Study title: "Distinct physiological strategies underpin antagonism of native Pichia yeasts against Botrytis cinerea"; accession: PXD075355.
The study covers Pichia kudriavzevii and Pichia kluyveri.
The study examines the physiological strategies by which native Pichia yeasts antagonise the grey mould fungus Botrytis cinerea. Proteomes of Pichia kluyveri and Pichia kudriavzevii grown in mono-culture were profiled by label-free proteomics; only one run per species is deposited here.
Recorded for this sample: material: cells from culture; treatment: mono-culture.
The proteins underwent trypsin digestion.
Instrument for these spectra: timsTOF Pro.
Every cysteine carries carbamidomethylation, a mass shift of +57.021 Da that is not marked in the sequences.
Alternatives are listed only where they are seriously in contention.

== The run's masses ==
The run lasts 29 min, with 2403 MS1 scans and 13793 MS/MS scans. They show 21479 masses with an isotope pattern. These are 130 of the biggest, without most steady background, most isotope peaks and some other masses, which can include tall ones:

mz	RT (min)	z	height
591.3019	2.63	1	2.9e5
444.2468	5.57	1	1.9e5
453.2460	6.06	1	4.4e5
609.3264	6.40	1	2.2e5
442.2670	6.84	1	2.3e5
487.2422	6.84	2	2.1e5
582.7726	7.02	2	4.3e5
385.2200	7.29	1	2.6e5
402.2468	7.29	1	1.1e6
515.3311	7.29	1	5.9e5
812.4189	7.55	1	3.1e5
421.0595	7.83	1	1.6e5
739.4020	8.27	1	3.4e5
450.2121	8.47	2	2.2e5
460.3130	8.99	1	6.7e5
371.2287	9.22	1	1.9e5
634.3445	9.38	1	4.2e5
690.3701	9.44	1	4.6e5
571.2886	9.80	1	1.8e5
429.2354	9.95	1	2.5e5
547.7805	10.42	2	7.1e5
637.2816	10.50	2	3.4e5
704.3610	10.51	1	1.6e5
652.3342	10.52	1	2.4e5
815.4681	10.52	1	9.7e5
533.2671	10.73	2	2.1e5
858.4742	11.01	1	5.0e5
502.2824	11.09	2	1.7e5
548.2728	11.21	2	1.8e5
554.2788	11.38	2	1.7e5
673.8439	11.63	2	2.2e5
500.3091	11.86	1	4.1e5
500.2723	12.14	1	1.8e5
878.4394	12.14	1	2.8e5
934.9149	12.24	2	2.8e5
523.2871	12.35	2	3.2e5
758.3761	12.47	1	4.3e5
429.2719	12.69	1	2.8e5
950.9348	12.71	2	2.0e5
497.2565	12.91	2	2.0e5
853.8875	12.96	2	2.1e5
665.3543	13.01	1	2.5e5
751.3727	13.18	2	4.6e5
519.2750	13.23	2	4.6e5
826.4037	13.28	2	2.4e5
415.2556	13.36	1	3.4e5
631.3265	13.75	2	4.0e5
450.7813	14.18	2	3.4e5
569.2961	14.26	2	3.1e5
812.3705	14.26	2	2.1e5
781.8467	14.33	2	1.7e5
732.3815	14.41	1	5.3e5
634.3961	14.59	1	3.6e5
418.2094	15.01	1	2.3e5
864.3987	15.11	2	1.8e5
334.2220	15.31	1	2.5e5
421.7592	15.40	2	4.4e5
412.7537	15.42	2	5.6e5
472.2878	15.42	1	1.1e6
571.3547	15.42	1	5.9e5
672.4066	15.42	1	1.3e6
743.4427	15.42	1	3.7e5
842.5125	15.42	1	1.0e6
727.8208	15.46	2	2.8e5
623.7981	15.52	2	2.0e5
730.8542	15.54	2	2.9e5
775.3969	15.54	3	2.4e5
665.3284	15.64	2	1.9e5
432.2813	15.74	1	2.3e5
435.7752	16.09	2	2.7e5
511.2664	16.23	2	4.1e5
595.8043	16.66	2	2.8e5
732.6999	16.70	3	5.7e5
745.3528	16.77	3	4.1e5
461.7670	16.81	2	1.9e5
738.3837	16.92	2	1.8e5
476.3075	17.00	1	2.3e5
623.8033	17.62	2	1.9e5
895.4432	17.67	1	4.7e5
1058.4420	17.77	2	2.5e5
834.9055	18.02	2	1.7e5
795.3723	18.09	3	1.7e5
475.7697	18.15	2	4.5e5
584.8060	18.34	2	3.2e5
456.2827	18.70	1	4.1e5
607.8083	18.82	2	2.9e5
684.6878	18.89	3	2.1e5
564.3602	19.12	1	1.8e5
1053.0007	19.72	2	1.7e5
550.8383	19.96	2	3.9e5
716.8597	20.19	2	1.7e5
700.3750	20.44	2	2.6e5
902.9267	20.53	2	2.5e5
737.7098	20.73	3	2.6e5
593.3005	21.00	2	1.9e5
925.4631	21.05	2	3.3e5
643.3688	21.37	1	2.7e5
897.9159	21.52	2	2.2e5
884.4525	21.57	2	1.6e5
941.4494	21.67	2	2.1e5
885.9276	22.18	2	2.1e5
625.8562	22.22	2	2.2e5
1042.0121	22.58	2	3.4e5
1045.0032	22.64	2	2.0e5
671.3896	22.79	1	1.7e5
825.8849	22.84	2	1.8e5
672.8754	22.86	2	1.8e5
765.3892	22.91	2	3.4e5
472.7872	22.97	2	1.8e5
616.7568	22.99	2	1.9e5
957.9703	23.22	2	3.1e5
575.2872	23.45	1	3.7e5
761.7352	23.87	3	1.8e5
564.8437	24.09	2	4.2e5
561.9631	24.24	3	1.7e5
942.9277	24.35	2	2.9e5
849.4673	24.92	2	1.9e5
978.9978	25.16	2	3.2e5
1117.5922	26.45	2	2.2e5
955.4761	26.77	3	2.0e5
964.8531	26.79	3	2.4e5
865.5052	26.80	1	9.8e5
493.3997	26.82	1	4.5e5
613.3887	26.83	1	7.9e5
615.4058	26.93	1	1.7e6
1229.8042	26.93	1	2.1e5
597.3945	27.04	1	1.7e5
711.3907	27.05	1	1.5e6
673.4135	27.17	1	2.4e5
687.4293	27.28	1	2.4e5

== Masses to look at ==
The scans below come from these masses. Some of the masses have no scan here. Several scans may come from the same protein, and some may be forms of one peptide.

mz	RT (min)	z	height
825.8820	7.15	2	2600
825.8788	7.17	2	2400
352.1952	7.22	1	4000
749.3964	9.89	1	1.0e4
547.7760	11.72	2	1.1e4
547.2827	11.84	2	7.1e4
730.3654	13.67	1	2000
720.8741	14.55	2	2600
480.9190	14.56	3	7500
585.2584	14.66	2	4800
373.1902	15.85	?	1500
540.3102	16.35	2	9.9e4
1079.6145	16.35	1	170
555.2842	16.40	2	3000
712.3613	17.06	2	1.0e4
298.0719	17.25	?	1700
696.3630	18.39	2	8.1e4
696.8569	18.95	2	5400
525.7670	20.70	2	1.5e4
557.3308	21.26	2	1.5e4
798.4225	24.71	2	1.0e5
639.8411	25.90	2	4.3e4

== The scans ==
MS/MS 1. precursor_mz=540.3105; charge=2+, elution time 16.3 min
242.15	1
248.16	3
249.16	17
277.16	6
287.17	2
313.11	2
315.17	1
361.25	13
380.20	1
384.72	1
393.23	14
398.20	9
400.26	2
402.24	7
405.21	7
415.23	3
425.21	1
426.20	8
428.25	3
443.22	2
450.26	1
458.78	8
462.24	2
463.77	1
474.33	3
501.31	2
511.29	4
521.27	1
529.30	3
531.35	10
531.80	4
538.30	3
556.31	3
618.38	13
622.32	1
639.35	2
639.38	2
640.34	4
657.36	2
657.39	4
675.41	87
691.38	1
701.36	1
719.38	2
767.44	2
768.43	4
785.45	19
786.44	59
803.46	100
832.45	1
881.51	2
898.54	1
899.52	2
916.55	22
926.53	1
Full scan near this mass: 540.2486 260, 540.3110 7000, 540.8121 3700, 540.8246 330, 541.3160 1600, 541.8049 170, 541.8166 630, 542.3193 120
Fragment annotation:
internal-LQ: 242.15
y2: 248.16
a2: 249.16
b2: 277.16
y3: 361.25
y8-H2O(2+): 393.23
y8(2+): 402.24
b3: 405.21
y9-NH3(2+): 450.26
y9(2+): 458.78
b4: 462.24
y4: 474.33
y5: 531.35
p-NH3(2+): 531.80
y6: 618.38
y7-H2O: 657.39
y7: 675.41
a7: 691.38
b7-H2O: 701.36
b7: 719.38
y8-H2O: 785.45
y8-NH3: 786.44
y8: 803.46
y9-H2O: 898.54
y9-NH3: 899.52
y9: 916.55
Proposed peptide: YLQGSGILTK 0.99
Protein: 3-phytase A (BOH78_5018, A0A1V2LFD4)

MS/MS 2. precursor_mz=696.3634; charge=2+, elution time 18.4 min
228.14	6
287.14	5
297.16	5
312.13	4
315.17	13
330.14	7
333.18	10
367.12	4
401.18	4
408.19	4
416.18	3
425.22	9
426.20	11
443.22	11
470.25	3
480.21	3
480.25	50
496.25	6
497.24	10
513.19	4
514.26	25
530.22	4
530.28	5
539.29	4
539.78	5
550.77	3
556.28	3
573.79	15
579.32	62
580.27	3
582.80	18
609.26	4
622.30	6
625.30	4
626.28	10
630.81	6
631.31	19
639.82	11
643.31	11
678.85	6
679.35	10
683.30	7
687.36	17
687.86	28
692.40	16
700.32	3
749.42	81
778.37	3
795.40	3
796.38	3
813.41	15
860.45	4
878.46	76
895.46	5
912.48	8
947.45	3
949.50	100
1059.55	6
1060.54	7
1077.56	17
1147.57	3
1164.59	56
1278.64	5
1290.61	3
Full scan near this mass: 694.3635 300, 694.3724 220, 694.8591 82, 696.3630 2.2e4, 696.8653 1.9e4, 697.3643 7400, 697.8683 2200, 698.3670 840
Fragment annotation:
b2: 228.14
internal-SQA: 287.14
b3-H2O: 297.16
b3: 315.17
internal-NSQ: 330.14
y3: 333.18
internal-NSQA: 401.18
internal-SQAE: 416.18
b4-H2O: 425.22
b4-NH3: 426.20
b4: 443.22
y4: 480.25
b5-H2O: 496.25
b5-NH3: 497.24
b5: 514.26
y10-H2O(2+): 530.28
y10(2+): 539.29
y11-H2O(2+): 573.79
y5: 579.32
y11(2+): 582.80
b6-H2O: 625.30
b6-NH3: 626.28
y12-H2O(2+): 630.81
y12-NH3(2+): 631.31
y12(2+): 639.82
b6: 643.31
b7-NH3: 683.30
p-H2O(2+): 687.36
p-NH3(2+): 687.86
y6: 692.40
b7: 700.32
y7: 749.42
b8-H2O: 795.40
b8-NH3: 796.38
b8: 813.41
y8-H2O: 860.45
y8: 878.46
b9-NH3: 895.46
b9: 912.48
y9: 949.50
b10: 1059.55
y10-NH3: 1060.54
y10: 1077.56
y11-NH3: 1147.57
y11: 1164.59
y12: 1278.64
Proposed peptide: LNSQAEGIVFDAK 0.99
Protein: 3-phytase A (BOH78_5018, A0A1V2LFD4)

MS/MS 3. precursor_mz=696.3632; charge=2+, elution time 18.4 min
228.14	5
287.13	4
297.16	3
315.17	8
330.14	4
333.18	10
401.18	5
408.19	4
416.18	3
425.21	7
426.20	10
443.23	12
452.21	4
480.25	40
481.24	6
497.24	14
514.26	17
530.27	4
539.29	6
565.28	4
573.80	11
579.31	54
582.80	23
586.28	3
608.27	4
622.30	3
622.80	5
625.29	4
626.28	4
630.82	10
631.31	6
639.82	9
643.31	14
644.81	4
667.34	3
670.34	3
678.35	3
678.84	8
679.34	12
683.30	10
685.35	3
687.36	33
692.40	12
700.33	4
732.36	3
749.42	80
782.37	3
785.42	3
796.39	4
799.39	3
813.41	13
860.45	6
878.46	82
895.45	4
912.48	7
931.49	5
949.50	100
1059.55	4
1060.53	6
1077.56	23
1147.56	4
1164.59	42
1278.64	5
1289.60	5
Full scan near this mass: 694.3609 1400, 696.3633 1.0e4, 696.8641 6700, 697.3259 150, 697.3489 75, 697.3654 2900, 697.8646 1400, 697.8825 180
The same precursor as scan 2 and at about the same time. Recurring here: that scan's y8, y9, y10, y10(2+), y11, y11(2+), y12 and y12(2+).
Fragment annotation:
b2: 228.14
internal-SQA: 287.13
b3-H2O: 297.16
b3: 315.17
internal-NSQ: 330.14
y3: 333.18
internal-NSQA: 401.18
internal-SQAE: 416.18
b4-H2O: 425.21
b4-NH3: 426.20
b4: 443.23
y4: 480.25
b5-NH3: 497.24
b5: 514.26
y10-H2O(2+): 530.27
y10(2+): 539.29
y11-H2O(2+): 573.80
y5: 579.31
y11(2+): 582.80
b6-H2O: 625.29
b6-NH3: 626.28
y12-H2O(2+): 630.82
y12-NH3(2+): 631.31
y12(2+): 639.82
b6: 643.31
b7-NH3: 683.30
p-H2O(2+): 687.36
y6: 692.40
b7: 700.33
y7: 749.42
a8: 785.42
b8-NH3: 796.39
b8: 813.41
y8-H2O: 860.45
y8: 878.46
b9-NH3: 895.45
b9: 912.48
y9-H2O: 931.49
y9: 949.50
b10: 1059.55
y10-NH3: 1060.53
y10: 1077.56
y11-NH3: 1147.56
y11: 1164.59
y12: 1278.64
Proposed peptide: LNSQAEGIVFDAK 0.99
Protein: 3-phytase A (BOH78_5018, A0A1V2LFD4)

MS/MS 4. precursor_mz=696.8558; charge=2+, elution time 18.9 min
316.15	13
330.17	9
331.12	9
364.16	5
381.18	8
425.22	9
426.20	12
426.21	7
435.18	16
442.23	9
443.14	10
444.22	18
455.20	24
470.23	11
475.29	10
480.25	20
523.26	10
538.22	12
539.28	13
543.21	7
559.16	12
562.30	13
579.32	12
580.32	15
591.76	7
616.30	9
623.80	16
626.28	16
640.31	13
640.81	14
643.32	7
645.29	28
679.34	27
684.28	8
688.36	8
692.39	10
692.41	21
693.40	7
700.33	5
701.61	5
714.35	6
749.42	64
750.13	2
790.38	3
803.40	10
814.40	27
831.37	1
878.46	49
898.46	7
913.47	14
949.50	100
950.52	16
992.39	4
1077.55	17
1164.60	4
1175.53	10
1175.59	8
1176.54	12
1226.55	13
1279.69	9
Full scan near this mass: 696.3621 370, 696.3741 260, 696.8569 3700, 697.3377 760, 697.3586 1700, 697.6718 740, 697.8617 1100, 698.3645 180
Compared with scan 2, the neutral mass is about 0.98 Da heavier. Shared peaks include scan 2's y5, y6, y7, y8, y9, y10, y10(2+) and y11. Shifted by that mass, divided by the ion's charge: that scan's b3 to 316.15, b4 to 444.22, b8 to 814.40, b9 to 913.47, y12(2+) to 640.31.
Fragment annotation:
b3: 316.15
b4-H2O: 426.20
b4: 444.22
y4: 480.25
y10(2+): 539.28
y5: 579.32
b6-H2O: 626.28
y12(2+): 640.31
y12(2+) 13C: 640.81
b7-NH3: 684.28
y6: 692.41
y7: 749.42
b8: 814.40
y8: 878.46
b9: 913.47
y9: 949.50
y10: 1077.55
y11: 1164.60
Proposed peptide: LN[Deamidated]SQAEGIVFDAK 0.95
Protein: 3-phytase A (BOH78_5018, A0A1V2LFD4)

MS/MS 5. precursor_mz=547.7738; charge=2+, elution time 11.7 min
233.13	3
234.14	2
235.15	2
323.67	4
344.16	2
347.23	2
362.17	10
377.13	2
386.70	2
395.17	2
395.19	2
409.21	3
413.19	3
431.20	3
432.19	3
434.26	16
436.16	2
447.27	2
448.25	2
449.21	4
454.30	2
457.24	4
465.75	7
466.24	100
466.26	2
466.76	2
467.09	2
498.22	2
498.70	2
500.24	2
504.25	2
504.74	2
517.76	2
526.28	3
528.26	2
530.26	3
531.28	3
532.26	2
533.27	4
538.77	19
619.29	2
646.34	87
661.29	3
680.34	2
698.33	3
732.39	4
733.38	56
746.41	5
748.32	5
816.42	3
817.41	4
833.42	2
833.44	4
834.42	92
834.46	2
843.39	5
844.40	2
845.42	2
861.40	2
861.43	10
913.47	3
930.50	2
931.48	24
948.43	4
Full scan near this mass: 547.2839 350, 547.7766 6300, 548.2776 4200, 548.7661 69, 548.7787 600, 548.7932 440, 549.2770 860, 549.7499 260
Fragment annotation:
a2: 233.13
y2: 234.14
y6(2+): 323.67
b3-H2O: 344.16
y3: 347.23
b3: 362.17
b4-H2O: 431.20
y4: 434.26
b4: 449.21
y9-H2O(2+): 457.24
y9(2+): 466.24
internal-PTSPN[Deamidated]: 498.22
y5-H2O: 531.28
y5-NH3: 532.26
p-H2O(2+): 538.77
y6: 646.34
b6: 661.29
y7: 733.38
b7: 748.32
y8-H2O: 816.42
y8: 834.42
b8-H2O: 843.39
b8: 861.40
y9-H2O: 913.47
y9: 931.48
b9: 948.43
Proposed peptide: YPTSPN[Deamidated]SLSK 0.98
Protein: 3-phytase A (BOH78_5018, A0A1V2LFD4)

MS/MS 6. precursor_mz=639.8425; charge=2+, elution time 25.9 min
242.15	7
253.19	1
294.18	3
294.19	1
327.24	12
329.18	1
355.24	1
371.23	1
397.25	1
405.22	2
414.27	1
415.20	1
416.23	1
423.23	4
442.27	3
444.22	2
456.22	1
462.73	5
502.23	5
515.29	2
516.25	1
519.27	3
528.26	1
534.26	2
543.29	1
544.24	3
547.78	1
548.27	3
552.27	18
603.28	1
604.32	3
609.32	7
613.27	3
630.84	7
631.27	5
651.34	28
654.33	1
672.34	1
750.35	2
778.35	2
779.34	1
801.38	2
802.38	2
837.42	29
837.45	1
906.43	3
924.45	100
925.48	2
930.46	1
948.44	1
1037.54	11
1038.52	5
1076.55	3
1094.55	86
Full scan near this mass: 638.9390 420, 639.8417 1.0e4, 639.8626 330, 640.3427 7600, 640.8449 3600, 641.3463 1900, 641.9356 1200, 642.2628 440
Fragment annotation:
b3: 242.15
y2: 294.18
a4: 327.24
b4: 355.24
internal-IGIS: 371.23
a5: 414.27
internal-WVE: 415.20
y3: 423.23
b5: 442.27
internal-GISW: 444.22
y7(2+): 462.73
internal-SWVE: 502.23
y8(2+): 519.27
y4-H2O: 534.26
internal-WVEE: 544.24
y9(2+): 547.78
y4: 552.27
y10(2+): 604.32
p-H2O(2+): 630.84
y5: 651.34
y6: 837.42
y7-H2O: 906.43
y7: 924.45
y8: 1037.54
y9-H2O: 1076.55
y9: 1094.55
Proposed peptide: AIGISWVEEFK 0.99
Protein: 3-phytase A (BOH78_5018, A0A1V2LFD4)

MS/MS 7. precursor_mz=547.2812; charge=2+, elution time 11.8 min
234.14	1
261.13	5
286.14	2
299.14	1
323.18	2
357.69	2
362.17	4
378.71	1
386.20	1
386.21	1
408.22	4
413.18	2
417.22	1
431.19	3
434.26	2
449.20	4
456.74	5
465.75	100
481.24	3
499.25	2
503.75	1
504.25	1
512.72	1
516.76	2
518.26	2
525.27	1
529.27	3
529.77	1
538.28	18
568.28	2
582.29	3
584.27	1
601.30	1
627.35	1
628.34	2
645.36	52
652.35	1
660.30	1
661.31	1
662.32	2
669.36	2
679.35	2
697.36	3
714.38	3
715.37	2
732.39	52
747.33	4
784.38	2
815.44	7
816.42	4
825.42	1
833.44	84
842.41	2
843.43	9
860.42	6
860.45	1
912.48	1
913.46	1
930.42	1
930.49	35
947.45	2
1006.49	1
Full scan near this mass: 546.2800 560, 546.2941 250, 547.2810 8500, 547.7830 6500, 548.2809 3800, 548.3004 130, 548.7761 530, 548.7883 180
Relative to scan 5, this peptide measures about 0.99 Da lighter. The peaks in common include scan 5's b3, b4, y2 and y4. Moved by the same mass: that scan's b6 to 660.30, b7 to 747.33, b8 to 860.42, b9 to 947.45, y6 to 645.36.
Fragment annotation:
y2: 234.14
b2: 261.13
internal-PTS: 286.14
internal-SPN: 299.14
y6(2+): 323.18
y7-H2O(2+): 357.69
b3: 362.17
y8-H2O(2+): 408.22
y8(2+): 417.22
b4-H2O: 431.19
y4: 434.26
b4: 449.20
y9-H2O(2+): 456.74
y9(2+): 465.75
internal-PNSLS: 499.25
p-H2O(2+): 538.28
internal-PTSPNS: 584.27
y6-H2O: 627.35
y6: 645.36
b6: 660.30
y7-H2O: 714.38
y7-NH3: 715.37
y7: 732.39
b7: 747.33
y8-H2O: 815.44
y8-NH3: 816.42
y8: 833.44
b8-H2O: 842.41
b8: 860.42
y9-H2O: 912.48
y9-NH3: 913.46
b9-NH3: 930.42
y9: 930.49
b9: 947.45
Proposed peptide: YPTSPNSLSK 0.99
Protein: 3-phytase A (BOH78_5018, A0A1V2LFD4)

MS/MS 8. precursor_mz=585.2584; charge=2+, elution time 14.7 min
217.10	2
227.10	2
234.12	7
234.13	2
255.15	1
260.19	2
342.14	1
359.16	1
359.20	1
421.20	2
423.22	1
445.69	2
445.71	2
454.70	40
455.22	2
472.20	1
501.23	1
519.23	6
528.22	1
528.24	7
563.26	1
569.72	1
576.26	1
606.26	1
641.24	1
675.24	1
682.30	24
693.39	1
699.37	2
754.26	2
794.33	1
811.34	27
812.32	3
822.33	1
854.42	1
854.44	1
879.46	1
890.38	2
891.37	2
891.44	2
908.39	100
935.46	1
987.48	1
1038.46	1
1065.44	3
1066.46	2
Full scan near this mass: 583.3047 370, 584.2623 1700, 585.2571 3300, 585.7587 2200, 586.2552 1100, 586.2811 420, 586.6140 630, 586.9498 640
Fragment annotation:
internal-PE: 227.10
a2: 234.12
y2-NH3: 255.15
b3-NH3: 342.14
b3: 359.16
y3: 359.20
y7-H2O(2+): 445.69
y7(2+): 454.70
y4-H2O: 501.23
y4: 519.23
y8(2+): 528.24
y5: 682.30
y6: 811.34
y7-H2O: 890.38
y7-NH3: 891.37
y7: 908.39
Proposed peptide: NFPEYCSPR 0.99
Protein: 3-phytase A (BOH78_5018, A0A1V2LFD4)

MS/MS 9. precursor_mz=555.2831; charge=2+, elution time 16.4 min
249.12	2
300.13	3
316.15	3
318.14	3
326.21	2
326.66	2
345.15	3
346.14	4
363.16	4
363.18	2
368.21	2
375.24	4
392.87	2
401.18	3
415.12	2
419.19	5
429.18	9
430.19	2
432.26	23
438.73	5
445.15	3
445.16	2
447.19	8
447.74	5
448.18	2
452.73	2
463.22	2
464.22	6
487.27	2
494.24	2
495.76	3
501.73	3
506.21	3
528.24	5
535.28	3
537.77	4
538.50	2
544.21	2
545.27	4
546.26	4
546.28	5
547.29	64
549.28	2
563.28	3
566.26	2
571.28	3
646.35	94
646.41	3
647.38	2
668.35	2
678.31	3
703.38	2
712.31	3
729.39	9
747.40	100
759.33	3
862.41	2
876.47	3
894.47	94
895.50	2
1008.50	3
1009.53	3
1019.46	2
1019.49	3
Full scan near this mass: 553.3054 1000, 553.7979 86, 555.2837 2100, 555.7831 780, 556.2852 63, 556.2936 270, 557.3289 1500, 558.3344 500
Fragment annotation:
b3-H2O: 345.15
b3-NH3: 346.14
b3: 363.16
y3: 375.24
y4: 432.26
y8-H2O(2+): 438.73
b4-NH3: 447.19
y8(2+): 447.74
internal-FTVD: 463.22
b4: 464.22
y9-H2O(2+): 495.76
b5-H2O: 545.27
b5-NH3: 546.26
p-H2O(2+): 546.28
y5: 547.29
b5: 563.28
y6: 646.35
b6: 678.31
y7-H2O: 729.39
y7: 747.40
y8-H2O: 876.47
y8: 894.47
y9: 1008.50
Proposed peptide: TNFTVDGSLR 0.99
Protein: 3-phytase A (BOH78_5018, A0A1V2LFD4)

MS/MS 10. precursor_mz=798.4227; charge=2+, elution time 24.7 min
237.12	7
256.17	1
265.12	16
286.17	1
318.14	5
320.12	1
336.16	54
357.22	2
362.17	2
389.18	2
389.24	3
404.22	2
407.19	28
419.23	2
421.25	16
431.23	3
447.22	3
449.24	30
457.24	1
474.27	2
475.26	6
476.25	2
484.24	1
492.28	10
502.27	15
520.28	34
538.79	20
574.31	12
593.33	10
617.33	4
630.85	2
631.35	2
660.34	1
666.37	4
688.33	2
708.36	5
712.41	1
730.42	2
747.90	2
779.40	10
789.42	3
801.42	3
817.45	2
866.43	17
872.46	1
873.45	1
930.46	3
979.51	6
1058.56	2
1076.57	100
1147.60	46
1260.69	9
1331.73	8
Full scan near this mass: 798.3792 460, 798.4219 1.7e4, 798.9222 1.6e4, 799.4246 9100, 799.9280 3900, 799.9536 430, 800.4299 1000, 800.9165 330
Fragment annotation:
a2: 237.12
internal-AIA: 256.17
b2: 265.12
b3-H2O: 318.14
internal-DGF: 320.12
b3: 336.16
y3: 389.24
internal-YAIA: 419.23
a4: 421.25
b4-H2O: 431.23
internal-GFLE: 447.22
b4: 449.24
internal-PLSAD: 484.24
a5: 492.28
b5-H2O: 502.27
b5: 520.28
y10(2+): 538.79
y11(2+): 574.31
y5: 593.33
b6: 617.33
y12(2+): 630.85
y12(2+) 13C: 631.35
y13(2+): 666.37
y6: 708.36
b7: 730.42
y14(2+): 747.90
y7: 779.40
p-H2O(2+): 789.42
b8: 817.45
y8: 866.43
y9: 979.51
y10-H2O: 1058.56
y10: 1076.57
y11: 1147.60
y12: 1260.69
y13: 1331.73
Proposed peptide: TYAIAPLSADGFLEK 0.99
Protein: 3-phytase A (BOH78_5018, A0A1V2LFD4)

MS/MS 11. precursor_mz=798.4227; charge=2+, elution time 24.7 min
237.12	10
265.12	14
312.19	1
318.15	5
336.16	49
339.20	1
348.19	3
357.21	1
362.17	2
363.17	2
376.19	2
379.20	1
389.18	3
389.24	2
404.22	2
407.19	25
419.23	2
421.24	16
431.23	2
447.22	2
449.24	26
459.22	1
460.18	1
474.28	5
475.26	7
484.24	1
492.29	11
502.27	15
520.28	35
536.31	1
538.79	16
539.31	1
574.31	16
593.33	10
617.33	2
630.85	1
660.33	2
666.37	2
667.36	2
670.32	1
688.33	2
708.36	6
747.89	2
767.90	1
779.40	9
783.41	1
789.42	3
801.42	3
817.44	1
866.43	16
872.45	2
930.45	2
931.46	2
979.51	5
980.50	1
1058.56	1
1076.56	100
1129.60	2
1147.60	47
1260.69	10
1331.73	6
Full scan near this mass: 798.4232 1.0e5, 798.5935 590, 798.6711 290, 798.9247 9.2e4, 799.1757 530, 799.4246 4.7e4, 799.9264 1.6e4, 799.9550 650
Same precursor as scan 10 and at about the same time. The peaks in common include scan 10's y10(2+), y11, y11(2+), y12, y12(2+), y13, y13(2+) and y14(2+).
Fragment annotation:
a2: 237.12
b2: 265.12
b3-H2O: 318.15
b3: 336.16
internal-YAI: 348.19
y3: 389.24
internal-YAIA: 419.23
a4: 421.24
b4-H2O: 431.23
internal-GFLE: 447.22
b4: 449.24
internal-PLSAD: 484.24
a5: 492.29
b5-H2O: 502.27
b5: 520.28
y4: 536.31
y10(2+): 538.79
y11(2+): 574.31
y5: 593.33
b6: 617.33
y12(2+): 630.85
y13(2+): 666.37
y6: 708.36
y14(2+): 747.89
y7: 779.40
p-H2O(2+): 789.42
b8: 817.44
y8: 866.43
y9: 979.51
y10-H2O: 1058.56
y10: 1076.56
y11-H2O: 1129.60
y11: 1147.60
y12: 1260.69
y13: 1331.73
Proposed peptide: TYAIAPLSADGFLEK 0.99
Protein: 3-phytase A (BOH78_5018, A0A1V2LFD4)

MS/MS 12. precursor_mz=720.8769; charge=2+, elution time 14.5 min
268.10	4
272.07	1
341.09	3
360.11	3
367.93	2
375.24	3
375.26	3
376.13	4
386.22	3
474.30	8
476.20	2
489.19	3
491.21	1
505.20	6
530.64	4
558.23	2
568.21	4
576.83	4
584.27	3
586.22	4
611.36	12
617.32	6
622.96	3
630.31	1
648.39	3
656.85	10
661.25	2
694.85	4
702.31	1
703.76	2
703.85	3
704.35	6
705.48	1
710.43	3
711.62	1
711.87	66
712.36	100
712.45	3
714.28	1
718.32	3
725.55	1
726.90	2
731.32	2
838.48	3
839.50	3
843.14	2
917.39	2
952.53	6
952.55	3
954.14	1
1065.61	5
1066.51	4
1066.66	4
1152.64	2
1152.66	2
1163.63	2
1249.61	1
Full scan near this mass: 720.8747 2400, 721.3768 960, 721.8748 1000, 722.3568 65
Fragment annotation:
b2-NH3: 272.07
y3: 375.24
b3: 376.13
y4: 474.30
y10(2+): 576.83
b5-NH3: 586.22
y5: 611.36
y11(2+): 656.85
y6: 710.43
p-H2O(2+): 711.87
p-NH3(2+): 712.36
b6-NH3: 714.28
b6: 731.32
y7: 838.48
y8: 952.53
y9: 1065.61
b9: 1066.51
y10: 1152.66
b11-NH3: 1249.61
Proposed peptide: QCSINQVHVLSR 0.99
Protein: 3-phytase A (BOH78_5018, A0A1V2LFD4)

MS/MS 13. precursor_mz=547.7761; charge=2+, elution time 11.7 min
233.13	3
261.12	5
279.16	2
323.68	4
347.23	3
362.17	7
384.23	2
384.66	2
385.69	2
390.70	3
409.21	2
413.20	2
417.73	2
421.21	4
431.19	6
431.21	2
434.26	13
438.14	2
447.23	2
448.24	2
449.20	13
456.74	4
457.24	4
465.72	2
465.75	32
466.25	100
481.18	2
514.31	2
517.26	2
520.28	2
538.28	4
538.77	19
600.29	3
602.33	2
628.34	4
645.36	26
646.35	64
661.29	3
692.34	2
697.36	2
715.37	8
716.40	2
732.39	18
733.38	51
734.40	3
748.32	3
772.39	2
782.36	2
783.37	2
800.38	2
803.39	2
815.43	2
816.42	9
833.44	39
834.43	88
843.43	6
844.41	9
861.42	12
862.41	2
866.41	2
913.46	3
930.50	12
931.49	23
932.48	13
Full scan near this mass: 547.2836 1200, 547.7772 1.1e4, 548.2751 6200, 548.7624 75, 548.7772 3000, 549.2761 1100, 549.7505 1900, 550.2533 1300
Same precursor as scan 5 and at about the same time. Shared peaks include that scan's y3, y4, y6, y6(2+), y7, y8, y9 and y9(2+).
Fragment annotation:
a2: 233.13
b2: 261.12
y6(2+): 323.68
y3: 347.23
b3: 362.17
a4: 421.21
b4-H2O: 431.19
y4: 434.26
b4: 449.20
y9-H2O(2+): 457.24
y9(2+): 466.25
p-H2O(2+): 538.77
y6-H2O: 628.34
y6: 646.35
b6: 661.29
y7-H2O: 715.37
y7: 733.38
b7: 748.32
y8-H2O: 816.42
y8: 834.43
y9-H2O: 913.46
y9: 931.49
Proposed peptide: YPTSPN[Deamidated]SLSK 0.98
Protein: 3-phytase A (BOH78_5018, A0A1V2LFD4)

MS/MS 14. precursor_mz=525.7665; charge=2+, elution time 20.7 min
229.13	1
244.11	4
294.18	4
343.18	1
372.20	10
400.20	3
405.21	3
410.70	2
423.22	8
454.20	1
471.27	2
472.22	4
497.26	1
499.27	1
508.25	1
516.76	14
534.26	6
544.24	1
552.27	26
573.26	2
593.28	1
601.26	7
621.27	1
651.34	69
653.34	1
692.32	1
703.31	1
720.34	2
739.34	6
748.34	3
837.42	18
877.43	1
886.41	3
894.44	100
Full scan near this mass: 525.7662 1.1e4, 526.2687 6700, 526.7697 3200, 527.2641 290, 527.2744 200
Fragment annotation:
internal-GW: 244.11
y2: 294.18
internal-VGW: 343.18
a4: 372.20
b4: 400.20
y3-H2O: 405.21
y6-NH3(2+): 410.70
y3: 423.22
a5: 471.27
internal-GWVE: 472.22
y8(2+): 497.26
b5: 499.27
p-H2O(2+): 516.76
y4-H2O: 534.26
internal-WVEE: 544.24
y4: 552.27
y5: 651.34
b7-H2O: 739.34
y6: 837.42
b8-H2O: 886.41
y7: 894.44
Proposed peptide: GVGWVEEFK 0.99
Protein: 3-phytase A (BOH78_5018, A0A1V2LFD4)

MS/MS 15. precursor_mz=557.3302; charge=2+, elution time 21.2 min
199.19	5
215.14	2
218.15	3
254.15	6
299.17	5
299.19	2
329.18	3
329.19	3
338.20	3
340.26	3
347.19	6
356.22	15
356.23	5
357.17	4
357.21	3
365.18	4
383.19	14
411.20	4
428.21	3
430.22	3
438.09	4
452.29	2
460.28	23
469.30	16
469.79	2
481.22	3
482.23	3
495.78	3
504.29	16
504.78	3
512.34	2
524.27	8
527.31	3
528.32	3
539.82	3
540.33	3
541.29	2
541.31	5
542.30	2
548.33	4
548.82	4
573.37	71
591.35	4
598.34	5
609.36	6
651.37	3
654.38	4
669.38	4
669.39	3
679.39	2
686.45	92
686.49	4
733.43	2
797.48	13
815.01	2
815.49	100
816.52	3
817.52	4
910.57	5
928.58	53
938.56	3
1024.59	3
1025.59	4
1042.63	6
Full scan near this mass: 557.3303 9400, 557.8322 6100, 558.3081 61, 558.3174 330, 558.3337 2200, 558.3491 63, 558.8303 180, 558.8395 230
Fragment annotation:
y2: 218.15
b3: 299.17
y3-H2O: 329.18
y3: 347.19
internal-LEI: 356.22
b4: 428.21
y4: 460.28
internal-LEII: 469.30
b5-NH3: 524.27
b5: 541.29
p-H2O(2+): 548.33
p-NH3(2+): 548.82
y5: 573.37
b6: 654.38
y6: 686.45
y7-H2O: 797.48
y7: 815.49
y8-H2O: 910.57
y8: 928.58
y9-H2O: 1024.59
y9-NH3: 1025.59
y9: 1042.63
Proposed peptide: ANLEIIIEAK 0.99
Protein: 3-phytase A (BOH78_5018, A0A1V2LFD4)

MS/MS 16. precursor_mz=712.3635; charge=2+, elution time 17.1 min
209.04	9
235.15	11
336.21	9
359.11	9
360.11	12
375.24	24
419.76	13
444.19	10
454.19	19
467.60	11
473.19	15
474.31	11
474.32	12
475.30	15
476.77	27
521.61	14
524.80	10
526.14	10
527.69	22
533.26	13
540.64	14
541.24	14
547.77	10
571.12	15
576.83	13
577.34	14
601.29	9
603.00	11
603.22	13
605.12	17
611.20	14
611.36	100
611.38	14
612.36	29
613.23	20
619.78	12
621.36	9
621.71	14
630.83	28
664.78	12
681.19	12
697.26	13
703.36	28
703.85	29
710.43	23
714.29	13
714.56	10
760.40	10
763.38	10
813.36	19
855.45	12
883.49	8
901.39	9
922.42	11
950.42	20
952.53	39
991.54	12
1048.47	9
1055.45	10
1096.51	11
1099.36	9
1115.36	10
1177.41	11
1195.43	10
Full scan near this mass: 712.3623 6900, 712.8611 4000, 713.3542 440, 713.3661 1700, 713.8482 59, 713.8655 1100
Against scan 12, this peptide measures about 17.03 Da lighter. The peaks in common include that scan's y3, y4, y5, y6, y8 and y10(2+). Moved by the same mass: scan 12's b3 to 359.11, b6 to 714.29.
Fragment annotation:
internal-VHV: 336.21
b3: 359.11
y3: 375.24
y7(2+): 419.76
y4: 474.31
y8(2+): 476.77
y9-NH3(2+): 524.80
y10(2+): 576.83
y5: 611.36
b6-NH3: 697.26
p-H2O(2+): 703.36
p-NH3(2+): 703.85
y6: 710.43
b6: 714.29
b7: 813.36
a8: 922.42
b8: 950.42
y8: 952.53
Proposed peptide: [Gln->pyro-Glu]-QCSINQVHVLSR 0.99
Protein: 3-phytase A (BOH78_5018, A0A1V2LFD4)

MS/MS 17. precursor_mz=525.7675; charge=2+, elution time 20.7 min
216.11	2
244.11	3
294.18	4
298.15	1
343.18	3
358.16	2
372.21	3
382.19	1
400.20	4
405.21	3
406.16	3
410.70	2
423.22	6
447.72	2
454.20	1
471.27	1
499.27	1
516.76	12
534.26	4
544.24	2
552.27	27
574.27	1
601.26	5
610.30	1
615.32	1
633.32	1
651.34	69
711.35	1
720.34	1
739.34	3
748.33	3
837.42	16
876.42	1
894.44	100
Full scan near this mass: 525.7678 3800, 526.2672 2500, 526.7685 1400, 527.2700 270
Same precursor as scan 14 and at about the same time. The peaks in common include scan 14's b4, b5, y2, y3, y4, y5, y6 and y7.
Fragment annotation:
internal-GW-CO: 216.11
internal-GW: 244.11
y2: 294.18
internal-VGW: 343.18
internal-VEE: 358.16
b4-H2O: 382.19
b4: 400.20
y3-H2O: 405.21
internal-EEF: 406.16
y6-NH3(2+): 410.70
y3: 423.22
y7(2+): 447.72
a5: 471.27
b5: 499.27
p-H2O(2+): 516.76
y4-H2O: 534.26
internal-WVEE: 544.24
y4: 552.27
b6-H2O: 610.30
y5-H2O: 633.32
y5: 651.34
b7-H2O: 739.34
y6: 837.42
y7-H2O: 876.42
y7: 894.44
Proposed peptide: GVGWVEEFK 0.99
Protein: 3-phytase A (BOH78_5018, A0A1V2LFD4)

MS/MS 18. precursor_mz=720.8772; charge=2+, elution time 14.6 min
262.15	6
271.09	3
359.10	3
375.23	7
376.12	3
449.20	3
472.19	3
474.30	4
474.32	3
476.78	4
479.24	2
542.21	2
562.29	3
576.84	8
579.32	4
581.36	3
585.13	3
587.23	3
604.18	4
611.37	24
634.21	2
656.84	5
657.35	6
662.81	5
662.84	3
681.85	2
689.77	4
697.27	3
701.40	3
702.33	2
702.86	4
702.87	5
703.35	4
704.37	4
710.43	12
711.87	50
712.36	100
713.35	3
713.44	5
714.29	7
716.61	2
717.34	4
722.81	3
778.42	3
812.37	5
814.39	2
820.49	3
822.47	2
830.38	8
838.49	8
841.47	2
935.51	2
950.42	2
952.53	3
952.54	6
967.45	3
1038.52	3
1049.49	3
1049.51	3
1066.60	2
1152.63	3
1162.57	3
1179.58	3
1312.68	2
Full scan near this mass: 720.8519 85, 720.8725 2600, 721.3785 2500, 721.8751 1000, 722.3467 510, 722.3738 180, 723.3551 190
Same precursor as scan 12 and at about the same time. The peaks in common include scan 12's y3, y4, y5, y6, y7, y8, y10(2+) and y11(2+).
Fragment annotation:
y2: 262.15
b3-NH3: 359.10
y3: 375.23
b3: 376.12
b4-NH3: 472.19
y4: 474.30
y8(2+): 476.78
internal-NQVH: 479.24
y10(2+): 576.84
y5: 611.37
y11(2+): 656.84
y11(2+) 13C: 657.35
y6: 710.43
p-H2O(2+): 711.87
p-NH3(2+): 712.36
b6-NH3: 714.29
b7-H2O: 812.37
y7-H2O: 820.49
b7: 830.38
y7: 838.49
y8-NH3: 935.51
b8-NH3: 950.42
y8: 952.53
b8: 967.45
b9-NH3: 1049.49
y10: 1152.63
b10-NH3: 1162.57
b10: 1179.58
y11: 1312.68
Proposed peptide: QCSINQVHVLSR 0.99
Protein: 3-phytase A (BOH78_5018, A0A1V2LFD4)

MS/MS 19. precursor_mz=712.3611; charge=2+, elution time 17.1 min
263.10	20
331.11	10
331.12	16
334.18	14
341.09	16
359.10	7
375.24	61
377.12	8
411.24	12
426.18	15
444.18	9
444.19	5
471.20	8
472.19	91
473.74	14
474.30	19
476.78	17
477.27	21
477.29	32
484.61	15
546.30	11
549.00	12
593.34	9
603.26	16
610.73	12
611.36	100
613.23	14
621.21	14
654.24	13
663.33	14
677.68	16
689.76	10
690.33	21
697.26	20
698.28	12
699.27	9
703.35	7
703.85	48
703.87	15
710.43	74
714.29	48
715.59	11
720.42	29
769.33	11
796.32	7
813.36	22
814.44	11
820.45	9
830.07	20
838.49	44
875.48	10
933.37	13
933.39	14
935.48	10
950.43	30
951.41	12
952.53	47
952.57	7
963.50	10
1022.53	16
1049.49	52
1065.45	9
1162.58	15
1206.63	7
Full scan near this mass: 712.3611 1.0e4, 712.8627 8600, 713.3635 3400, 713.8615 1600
The same precursor as scan 16 and at about the same time. Shared peaks include scan 16's b7, b8, y3, y4, y5, y6, y8 and y8(2+).
Fragment annotation:
a3: 331.11
b3-H2O: 341.09
b3: 359.10
y3: 375.24
y7-NH3(2+): 411.24
a4: 444.19
b4: 472.19
y4: 474.30
y8(2+): 476.78
y5-H2O: 593.34
y5: 611.36
b6-NH3: 697.26
p-H2O(2+): 703.35
p-NH3(2+): 703.85
y6: 710.43
b6: 714.29
b7-NH3: 796.32
b7: 813.36
y7: 838.49
b8-NH3: 933.39
b8: 950.43
y8: 952.53
b9: 1049.49
b10: 1162.58
Proposed peptide: [Gln->pyro-Glu]-QCSINQVHVLSR 0.99
Protein: 3-phytase A (BOH78_5018, A0A1V2LFD4)

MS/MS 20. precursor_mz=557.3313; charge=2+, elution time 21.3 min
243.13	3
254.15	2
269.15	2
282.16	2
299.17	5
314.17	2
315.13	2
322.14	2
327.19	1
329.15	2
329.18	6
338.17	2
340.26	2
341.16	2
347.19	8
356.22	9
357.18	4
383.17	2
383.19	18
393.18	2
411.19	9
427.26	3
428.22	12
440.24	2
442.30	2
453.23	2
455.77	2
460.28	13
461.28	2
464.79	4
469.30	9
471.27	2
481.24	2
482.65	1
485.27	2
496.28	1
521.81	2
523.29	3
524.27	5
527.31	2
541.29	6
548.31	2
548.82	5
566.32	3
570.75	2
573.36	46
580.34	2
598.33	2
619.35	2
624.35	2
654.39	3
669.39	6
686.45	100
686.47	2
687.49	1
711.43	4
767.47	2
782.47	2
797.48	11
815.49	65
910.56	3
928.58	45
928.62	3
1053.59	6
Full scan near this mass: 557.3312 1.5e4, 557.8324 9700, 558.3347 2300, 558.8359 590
The same precursor as scan 15 and at about the same time. Shared peaks include that scan's b5, b6, y3, y4, y5, y6, y7 and y8.
Fragment annotation:
internal-LE: 243.13
b3: 299.17
internal-IEA: 314.17
y3-H2O: 329.18
y3: 347.19
internal-LEI: 356.22
internal-NLE: 357.18
b4-NH3: 411.19
internal-IIEA: 427.26
b4: 428.22
y4: 460.28
y8(2+): 464.79
internal-LEII: 469.30
y9(2+): 521.81
b5-H2O: 523.29
b5-NH3: 524.27
b5: 541.29
p-NH3(2+): 548.82
y5: 573.36
b6: 654.39
y6: 686.45
b7: 767.47
y7-H2O: 797.48
y7: 815.49
y8-H2O: 910.56
y8: 928.58
Proposed peptide: ANLEIIIEAK 0.99
Protein: 3-phytase A (BOH78_5018, A0A1V2LFD4)

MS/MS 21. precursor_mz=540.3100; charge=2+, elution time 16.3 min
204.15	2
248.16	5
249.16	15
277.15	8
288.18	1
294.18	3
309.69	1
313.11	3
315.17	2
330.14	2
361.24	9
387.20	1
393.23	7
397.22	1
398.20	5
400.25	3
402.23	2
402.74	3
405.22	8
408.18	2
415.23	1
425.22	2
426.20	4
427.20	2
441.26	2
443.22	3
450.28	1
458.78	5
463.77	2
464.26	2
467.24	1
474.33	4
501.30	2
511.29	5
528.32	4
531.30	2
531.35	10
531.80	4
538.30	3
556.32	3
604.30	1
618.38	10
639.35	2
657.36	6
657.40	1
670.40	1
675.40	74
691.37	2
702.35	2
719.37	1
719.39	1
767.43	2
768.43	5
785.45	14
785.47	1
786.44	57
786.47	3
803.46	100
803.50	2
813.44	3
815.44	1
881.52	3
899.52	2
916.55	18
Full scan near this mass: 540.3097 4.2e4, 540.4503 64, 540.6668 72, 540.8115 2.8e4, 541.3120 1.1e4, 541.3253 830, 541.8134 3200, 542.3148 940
The same precursor as scan 1 and at about the same time. The peaks in common include scan 1's y4, y5, y6, y7, y8, y8(2+), y9 and y9(2+).
Fragment annotation:
y2: 248.16
a2: 249.16
b2: 277.15
y6(2+): 309.69
y3: 361.24
b3-H2O: 387.20
y8-H2O(2+): 393.23
y8(2+): 402.23
b3: 405.22
y9(2+): 458.78
y4: 474.33
p-H2O(2+): 531.30
y5: 531.35
p-NH3(2+): 531.80
y6: 618.38
y7-H2O: 657.40
y7: 675.40
b7-NH3: 702.35
b7: 719.37
y8-H2O: 785.45
y8-NH3: 786.44
y8: 803.46
b8-NH3: 815.44
y9-NH3: 899.52
y9: 916.55
Proposed peptide: YLQGSGILTK 0.99
Protein: 3-phytase A (BOH78_5018, A0A1V2LFD4)

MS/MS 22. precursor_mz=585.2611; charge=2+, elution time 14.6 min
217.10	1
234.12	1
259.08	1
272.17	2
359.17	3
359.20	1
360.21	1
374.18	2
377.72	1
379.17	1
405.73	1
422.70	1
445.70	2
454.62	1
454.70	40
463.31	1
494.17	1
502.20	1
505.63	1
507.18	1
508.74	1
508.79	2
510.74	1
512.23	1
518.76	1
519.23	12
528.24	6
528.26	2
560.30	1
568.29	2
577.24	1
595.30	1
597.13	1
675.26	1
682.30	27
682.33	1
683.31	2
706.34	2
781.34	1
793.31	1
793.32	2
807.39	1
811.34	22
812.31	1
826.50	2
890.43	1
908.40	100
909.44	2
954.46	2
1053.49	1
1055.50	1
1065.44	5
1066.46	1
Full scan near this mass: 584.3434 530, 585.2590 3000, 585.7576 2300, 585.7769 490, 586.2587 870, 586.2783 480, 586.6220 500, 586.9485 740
The same precursor as scan 8 and at about the same time. The peaks in common include scan 8's b3, y3, y4, y5, y6, y7, y7(2+) and y8(2+).
Fragment annotation:
a2: 234.12
y2: 272.17
b3: 359.17
y3: 359.20
y7-H2O(2+): 445.70
y7(2+): 454.70
y4-NH3: 502.20
y4: 519.23
y8(2+): 528.24
y5: 682.30
b6-H2O: 793.31
y6-H2O: 793.32
y6: 811.34
y7: 908.40
Proposed peptide: NFPEYCSPR 0.99
Protein: 3-phytase A (BOH78_5018, A0A1V2LFD4)

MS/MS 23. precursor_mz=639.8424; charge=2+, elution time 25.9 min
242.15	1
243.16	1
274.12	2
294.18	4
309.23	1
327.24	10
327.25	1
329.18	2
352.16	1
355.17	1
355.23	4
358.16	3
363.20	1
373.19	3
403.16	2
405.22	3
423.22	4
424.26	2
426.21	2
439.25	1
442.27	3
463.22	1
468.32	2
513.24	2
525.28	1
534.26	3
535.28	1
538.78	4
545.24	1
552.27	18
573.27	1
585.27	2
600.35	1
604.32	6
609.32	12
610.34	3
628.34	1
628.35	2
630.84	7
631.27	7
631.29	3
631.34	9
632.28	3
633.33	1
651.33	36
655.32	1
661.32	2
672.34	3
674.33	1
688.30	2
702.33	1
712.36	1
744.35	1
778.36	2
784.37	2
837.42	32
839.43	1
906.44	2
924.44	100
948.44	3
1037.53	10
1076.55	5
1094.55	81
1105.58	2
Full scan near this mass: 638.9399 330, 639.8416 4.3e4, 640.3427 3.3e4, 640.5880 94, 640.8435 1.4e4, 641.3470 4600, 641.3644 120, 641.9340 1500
Same precursor as scan 6 and at about the same time. The peaks in common include that scan's y3, y4, y5, y6, y7, y8, y9 and y10(2+).
Fragment annotation:
b3: 242.15
internal-SW: 274.12
y2: 294.18
a4: 327.24
internal-SWV-H2O: 355.17
b4: 355.23
internal-VEE: 358.16
internal-SWV: 373.19
y3-H2O: 405.22
y3: 423.22
b5-H2O: 424.26
b5: 442.27
y4-H2O: 534.26
y9-H2O(2+): 538.78
y4: 552.27
a6: 600.35
y10(2+): 604.32
b6-H2O: 610.34
b6: 628.34
p-H2O(2+): 630.84
p-NH3(2+): 631.34
y5-H2O: 633.33
y5: 651.33
y6: 837.42
y7-H2O: 906.44
y7: 924.44
y8: 1037.53
y9-H2O: 1076.55
y9: 1094.55
Proposed peptide: AIGISWVEEFK 0.99
Protein: 3-phytase A (BOH78_5018, A0A1V2LFD4)

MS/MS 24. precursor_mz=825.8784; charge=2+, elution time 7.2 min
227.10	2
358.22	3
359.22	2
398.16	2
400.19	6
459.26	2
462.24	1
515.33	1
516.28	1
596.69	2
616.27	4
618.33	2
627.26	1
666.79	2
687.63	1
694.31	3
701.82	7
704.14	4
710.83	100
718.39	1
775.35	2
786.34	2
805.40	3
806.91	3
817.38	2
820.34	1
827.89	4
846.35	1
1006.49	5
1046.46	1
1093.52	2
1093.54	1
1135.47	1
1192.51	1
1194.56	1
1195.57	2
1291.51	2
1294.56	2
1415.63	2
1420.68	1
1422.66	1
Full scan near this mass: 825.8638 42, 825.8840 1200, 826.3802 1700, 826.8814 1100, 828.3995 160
Fragment annotation:
internal-EP: 227.10
y4: 459.26
y5: 516.28
b6-H2O: 627.26
y14-H2O(2+): 701.82
y14(2+): 710.83
y15(2+): 775.35
y8: 805.40
p-NH3(2+): 817.38
b8: 846.35
y10: 1006.49
y11: 1093.52
b11: 1135.47
b12: 1192.51
y12: 1194.56
y12 13C: 1195.57
y14: 1420.68
Proposed peptide: TEPETSSNSTTGTPNK 0.99
Protein: 3-phytase A (BOH78_5018, A0A1V2LFD4)

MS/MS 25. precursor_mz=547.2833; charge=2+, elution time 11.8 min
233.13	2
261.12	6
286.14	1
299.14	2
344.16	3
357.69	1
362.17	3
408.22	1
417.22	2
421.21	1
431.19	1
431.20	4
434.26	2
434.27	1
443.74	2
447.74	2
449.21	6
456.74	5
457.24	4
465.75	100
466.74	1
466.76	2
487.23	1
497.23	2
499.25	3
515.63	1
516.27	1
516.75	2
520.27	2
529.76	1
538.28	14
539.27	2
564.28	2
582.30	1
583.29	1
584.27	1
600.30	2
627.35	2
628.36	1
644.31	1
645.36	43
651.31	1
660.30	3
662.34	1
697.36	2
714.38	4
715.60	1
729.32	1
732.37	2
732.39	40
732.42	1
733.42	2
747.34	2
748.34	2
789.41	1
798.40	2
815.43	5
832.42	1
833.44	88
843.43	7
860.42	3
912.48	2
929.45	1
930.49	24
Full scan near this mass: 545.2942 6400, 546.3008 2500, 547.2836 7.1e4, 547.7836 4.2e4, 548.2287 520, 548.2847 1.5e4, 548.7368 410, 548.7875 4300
Same precursor as scan 7 and at about the same time. The peaks in common include scan 7's b8, y4, y6, y7, y8, y8(2+), y9 and y9(2+).
Fragment annotation:
a2: 233.13
b2: 261.12
internal-SPN: 299.14
b3-H2O: 344.16
y7-H2O(2+): 357.69
b3: 362.17
y8-H2O(2+): 408.22
y8(2+): 417.22
a4: 421.21
y4: 434.26
b4: 449.21
y9-H2O(2+): 456.74
y9-NH3(2+): 457.24
y9(2+): 465.75
p-H2O(2+): 538.28
internal-PTSPNS: 584.27
y6-H2O: 627.35
y6: 645.36
b6: 660.30
y7-H2O: 714.38
b7-H2O: 729.32
y7: 732.39
b7: 747.34
y8-H2O: 815.43
a8: 832.42
y8: 833.44
b8: 860.42
y9-H2O: 912.48
b9-H2O: 929.45
y9: 930.49
Proposed peptide: YPTSPNSLSK 0.99
Protein: 3-phytase A (BOH78_5018, A0A1V2LFD4)

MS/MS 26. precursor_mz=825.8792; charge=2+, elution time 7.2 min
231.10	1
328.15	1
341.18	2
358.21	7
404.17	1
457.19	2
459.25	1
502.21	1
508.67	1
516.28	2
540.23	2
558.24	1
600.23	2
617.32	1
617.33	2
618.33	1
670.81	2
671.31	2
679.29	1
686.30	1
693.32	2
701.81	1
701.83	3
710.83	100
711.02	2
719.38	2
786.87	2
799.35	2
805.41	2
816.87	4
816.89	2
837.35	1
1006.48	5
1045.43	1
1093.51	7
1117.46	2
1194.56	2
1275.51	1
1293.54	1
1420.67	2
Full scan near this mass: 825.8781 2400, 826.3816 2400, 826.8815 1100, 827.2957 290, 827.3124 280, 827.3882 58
Same precursor as scan 24 and at about the same time. The peaks in common include that scan's y4, y5, y8, y10, y11, y12, y14 and y14(2+).
Fragment annotation:
b2: 231.10
b3: 328.15
y3-NH3: 341.18
y3: 358.21
b4: 457.19
y4: 459.25
y5: 516.28
b5-H2O: 540.23
b5: 558.24
y6: 617.32
y14-H2O(2+): 701.83
y14(2+): 710.83
y8: 805.41
p-H2O(2+): 816.87
y10: 1006.48
y11: 1093.51
b11-H2O: 1117.46
y12: 1194.56
b13-H2O: 1275.51
b13: 1293.54
y14: 1420.67
Proposed peptide: TEPETSSNSTTGTPNK 0.99
Protein: 3-phytase A (BOH78_5018, A0A1V2LFD4)

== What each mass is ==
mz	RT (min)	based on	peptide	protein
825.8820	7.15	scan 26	TEPETSSNSTTGTPNK	3-phytase A (A0A1V2LFD4)
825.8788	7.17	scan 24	TEPETSSNSTTGTPNK	3-phytase A (A0A1V2LFD4)
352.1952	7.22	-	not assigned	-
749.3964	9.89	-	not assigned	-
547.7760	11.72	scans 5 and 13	YPTSPN[Deamidated]SLSK	3-phytase A (A0A1V2LFD4)
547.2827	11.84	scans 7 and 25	YPTSPNSLSK	3-phytase A (A0A1V2LFD4)
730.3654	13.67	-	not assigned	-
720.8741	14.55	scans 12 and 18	QCSINQVHVLSR	3-phytase A (A0A1V2LFD4)
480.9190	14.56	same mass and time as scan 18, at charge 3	QCSINQVHVLSR	3-phytase A (A0A1V2LFD4)
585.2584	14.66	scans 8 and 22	NFPEYCSPR	3-phytase A (A0A1V2LFD4)
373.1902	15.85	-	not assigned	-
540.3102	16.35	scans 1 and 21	YLQGSGILTK	3-phytase A (A0A1V2LFD4)
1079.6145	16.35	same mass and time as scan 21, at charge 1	YLQGSGILTK	3-phytase A (A0A1V2LFD4)
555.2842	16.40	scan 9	TNFTVDGSLR	3-phytase A (A0A1V2LFD4)
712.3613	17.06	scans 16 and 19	[Gln->pyro-Glu]-QCSINQVHVLSR	3-phytase A (A0A1V2LFD4)
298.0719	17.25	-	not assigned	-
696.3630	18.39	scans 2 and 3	LNSQAEGIVFDAK	3-phytase A (A0A1V2LFD4)
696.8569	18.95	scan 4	LN[Deamidated]SQAEGIVFDAK	3-phytase A (A0A1V2LFD4)
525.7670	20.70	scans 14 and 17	GVGWVEEFK	3-phytase A (A0A1V2LFD4)
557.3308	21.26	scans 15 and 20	ANLEIIIEAK	3-phytase A (A0A1V2LFD4)
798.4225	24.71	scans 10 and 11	TYAIAPLSADGFLEK	3-phytase A (A0A1V2LFD4)
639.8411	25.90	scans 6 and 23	AIGISWVEEFK	3-phytase A (A0A1V2LFD4)

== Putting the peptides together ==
- Scans 1, 2, 3, 4, 5, 6, 7, 8, 9, 10, 11, 12, 13, 14, 15, 16, 17, 18, 19, 20, 21, 22, 23, 24, 25 and 26: 11 peptides of 3-phytase A (BOH78_5018, A0A1V2LFD4). These scans cover residues 351-359, 417-426, 458-473, 489-497, 650-661, 666-675, 696-705, 765-774, 792-806, 815-827 and 881-891 of its 1074 residues.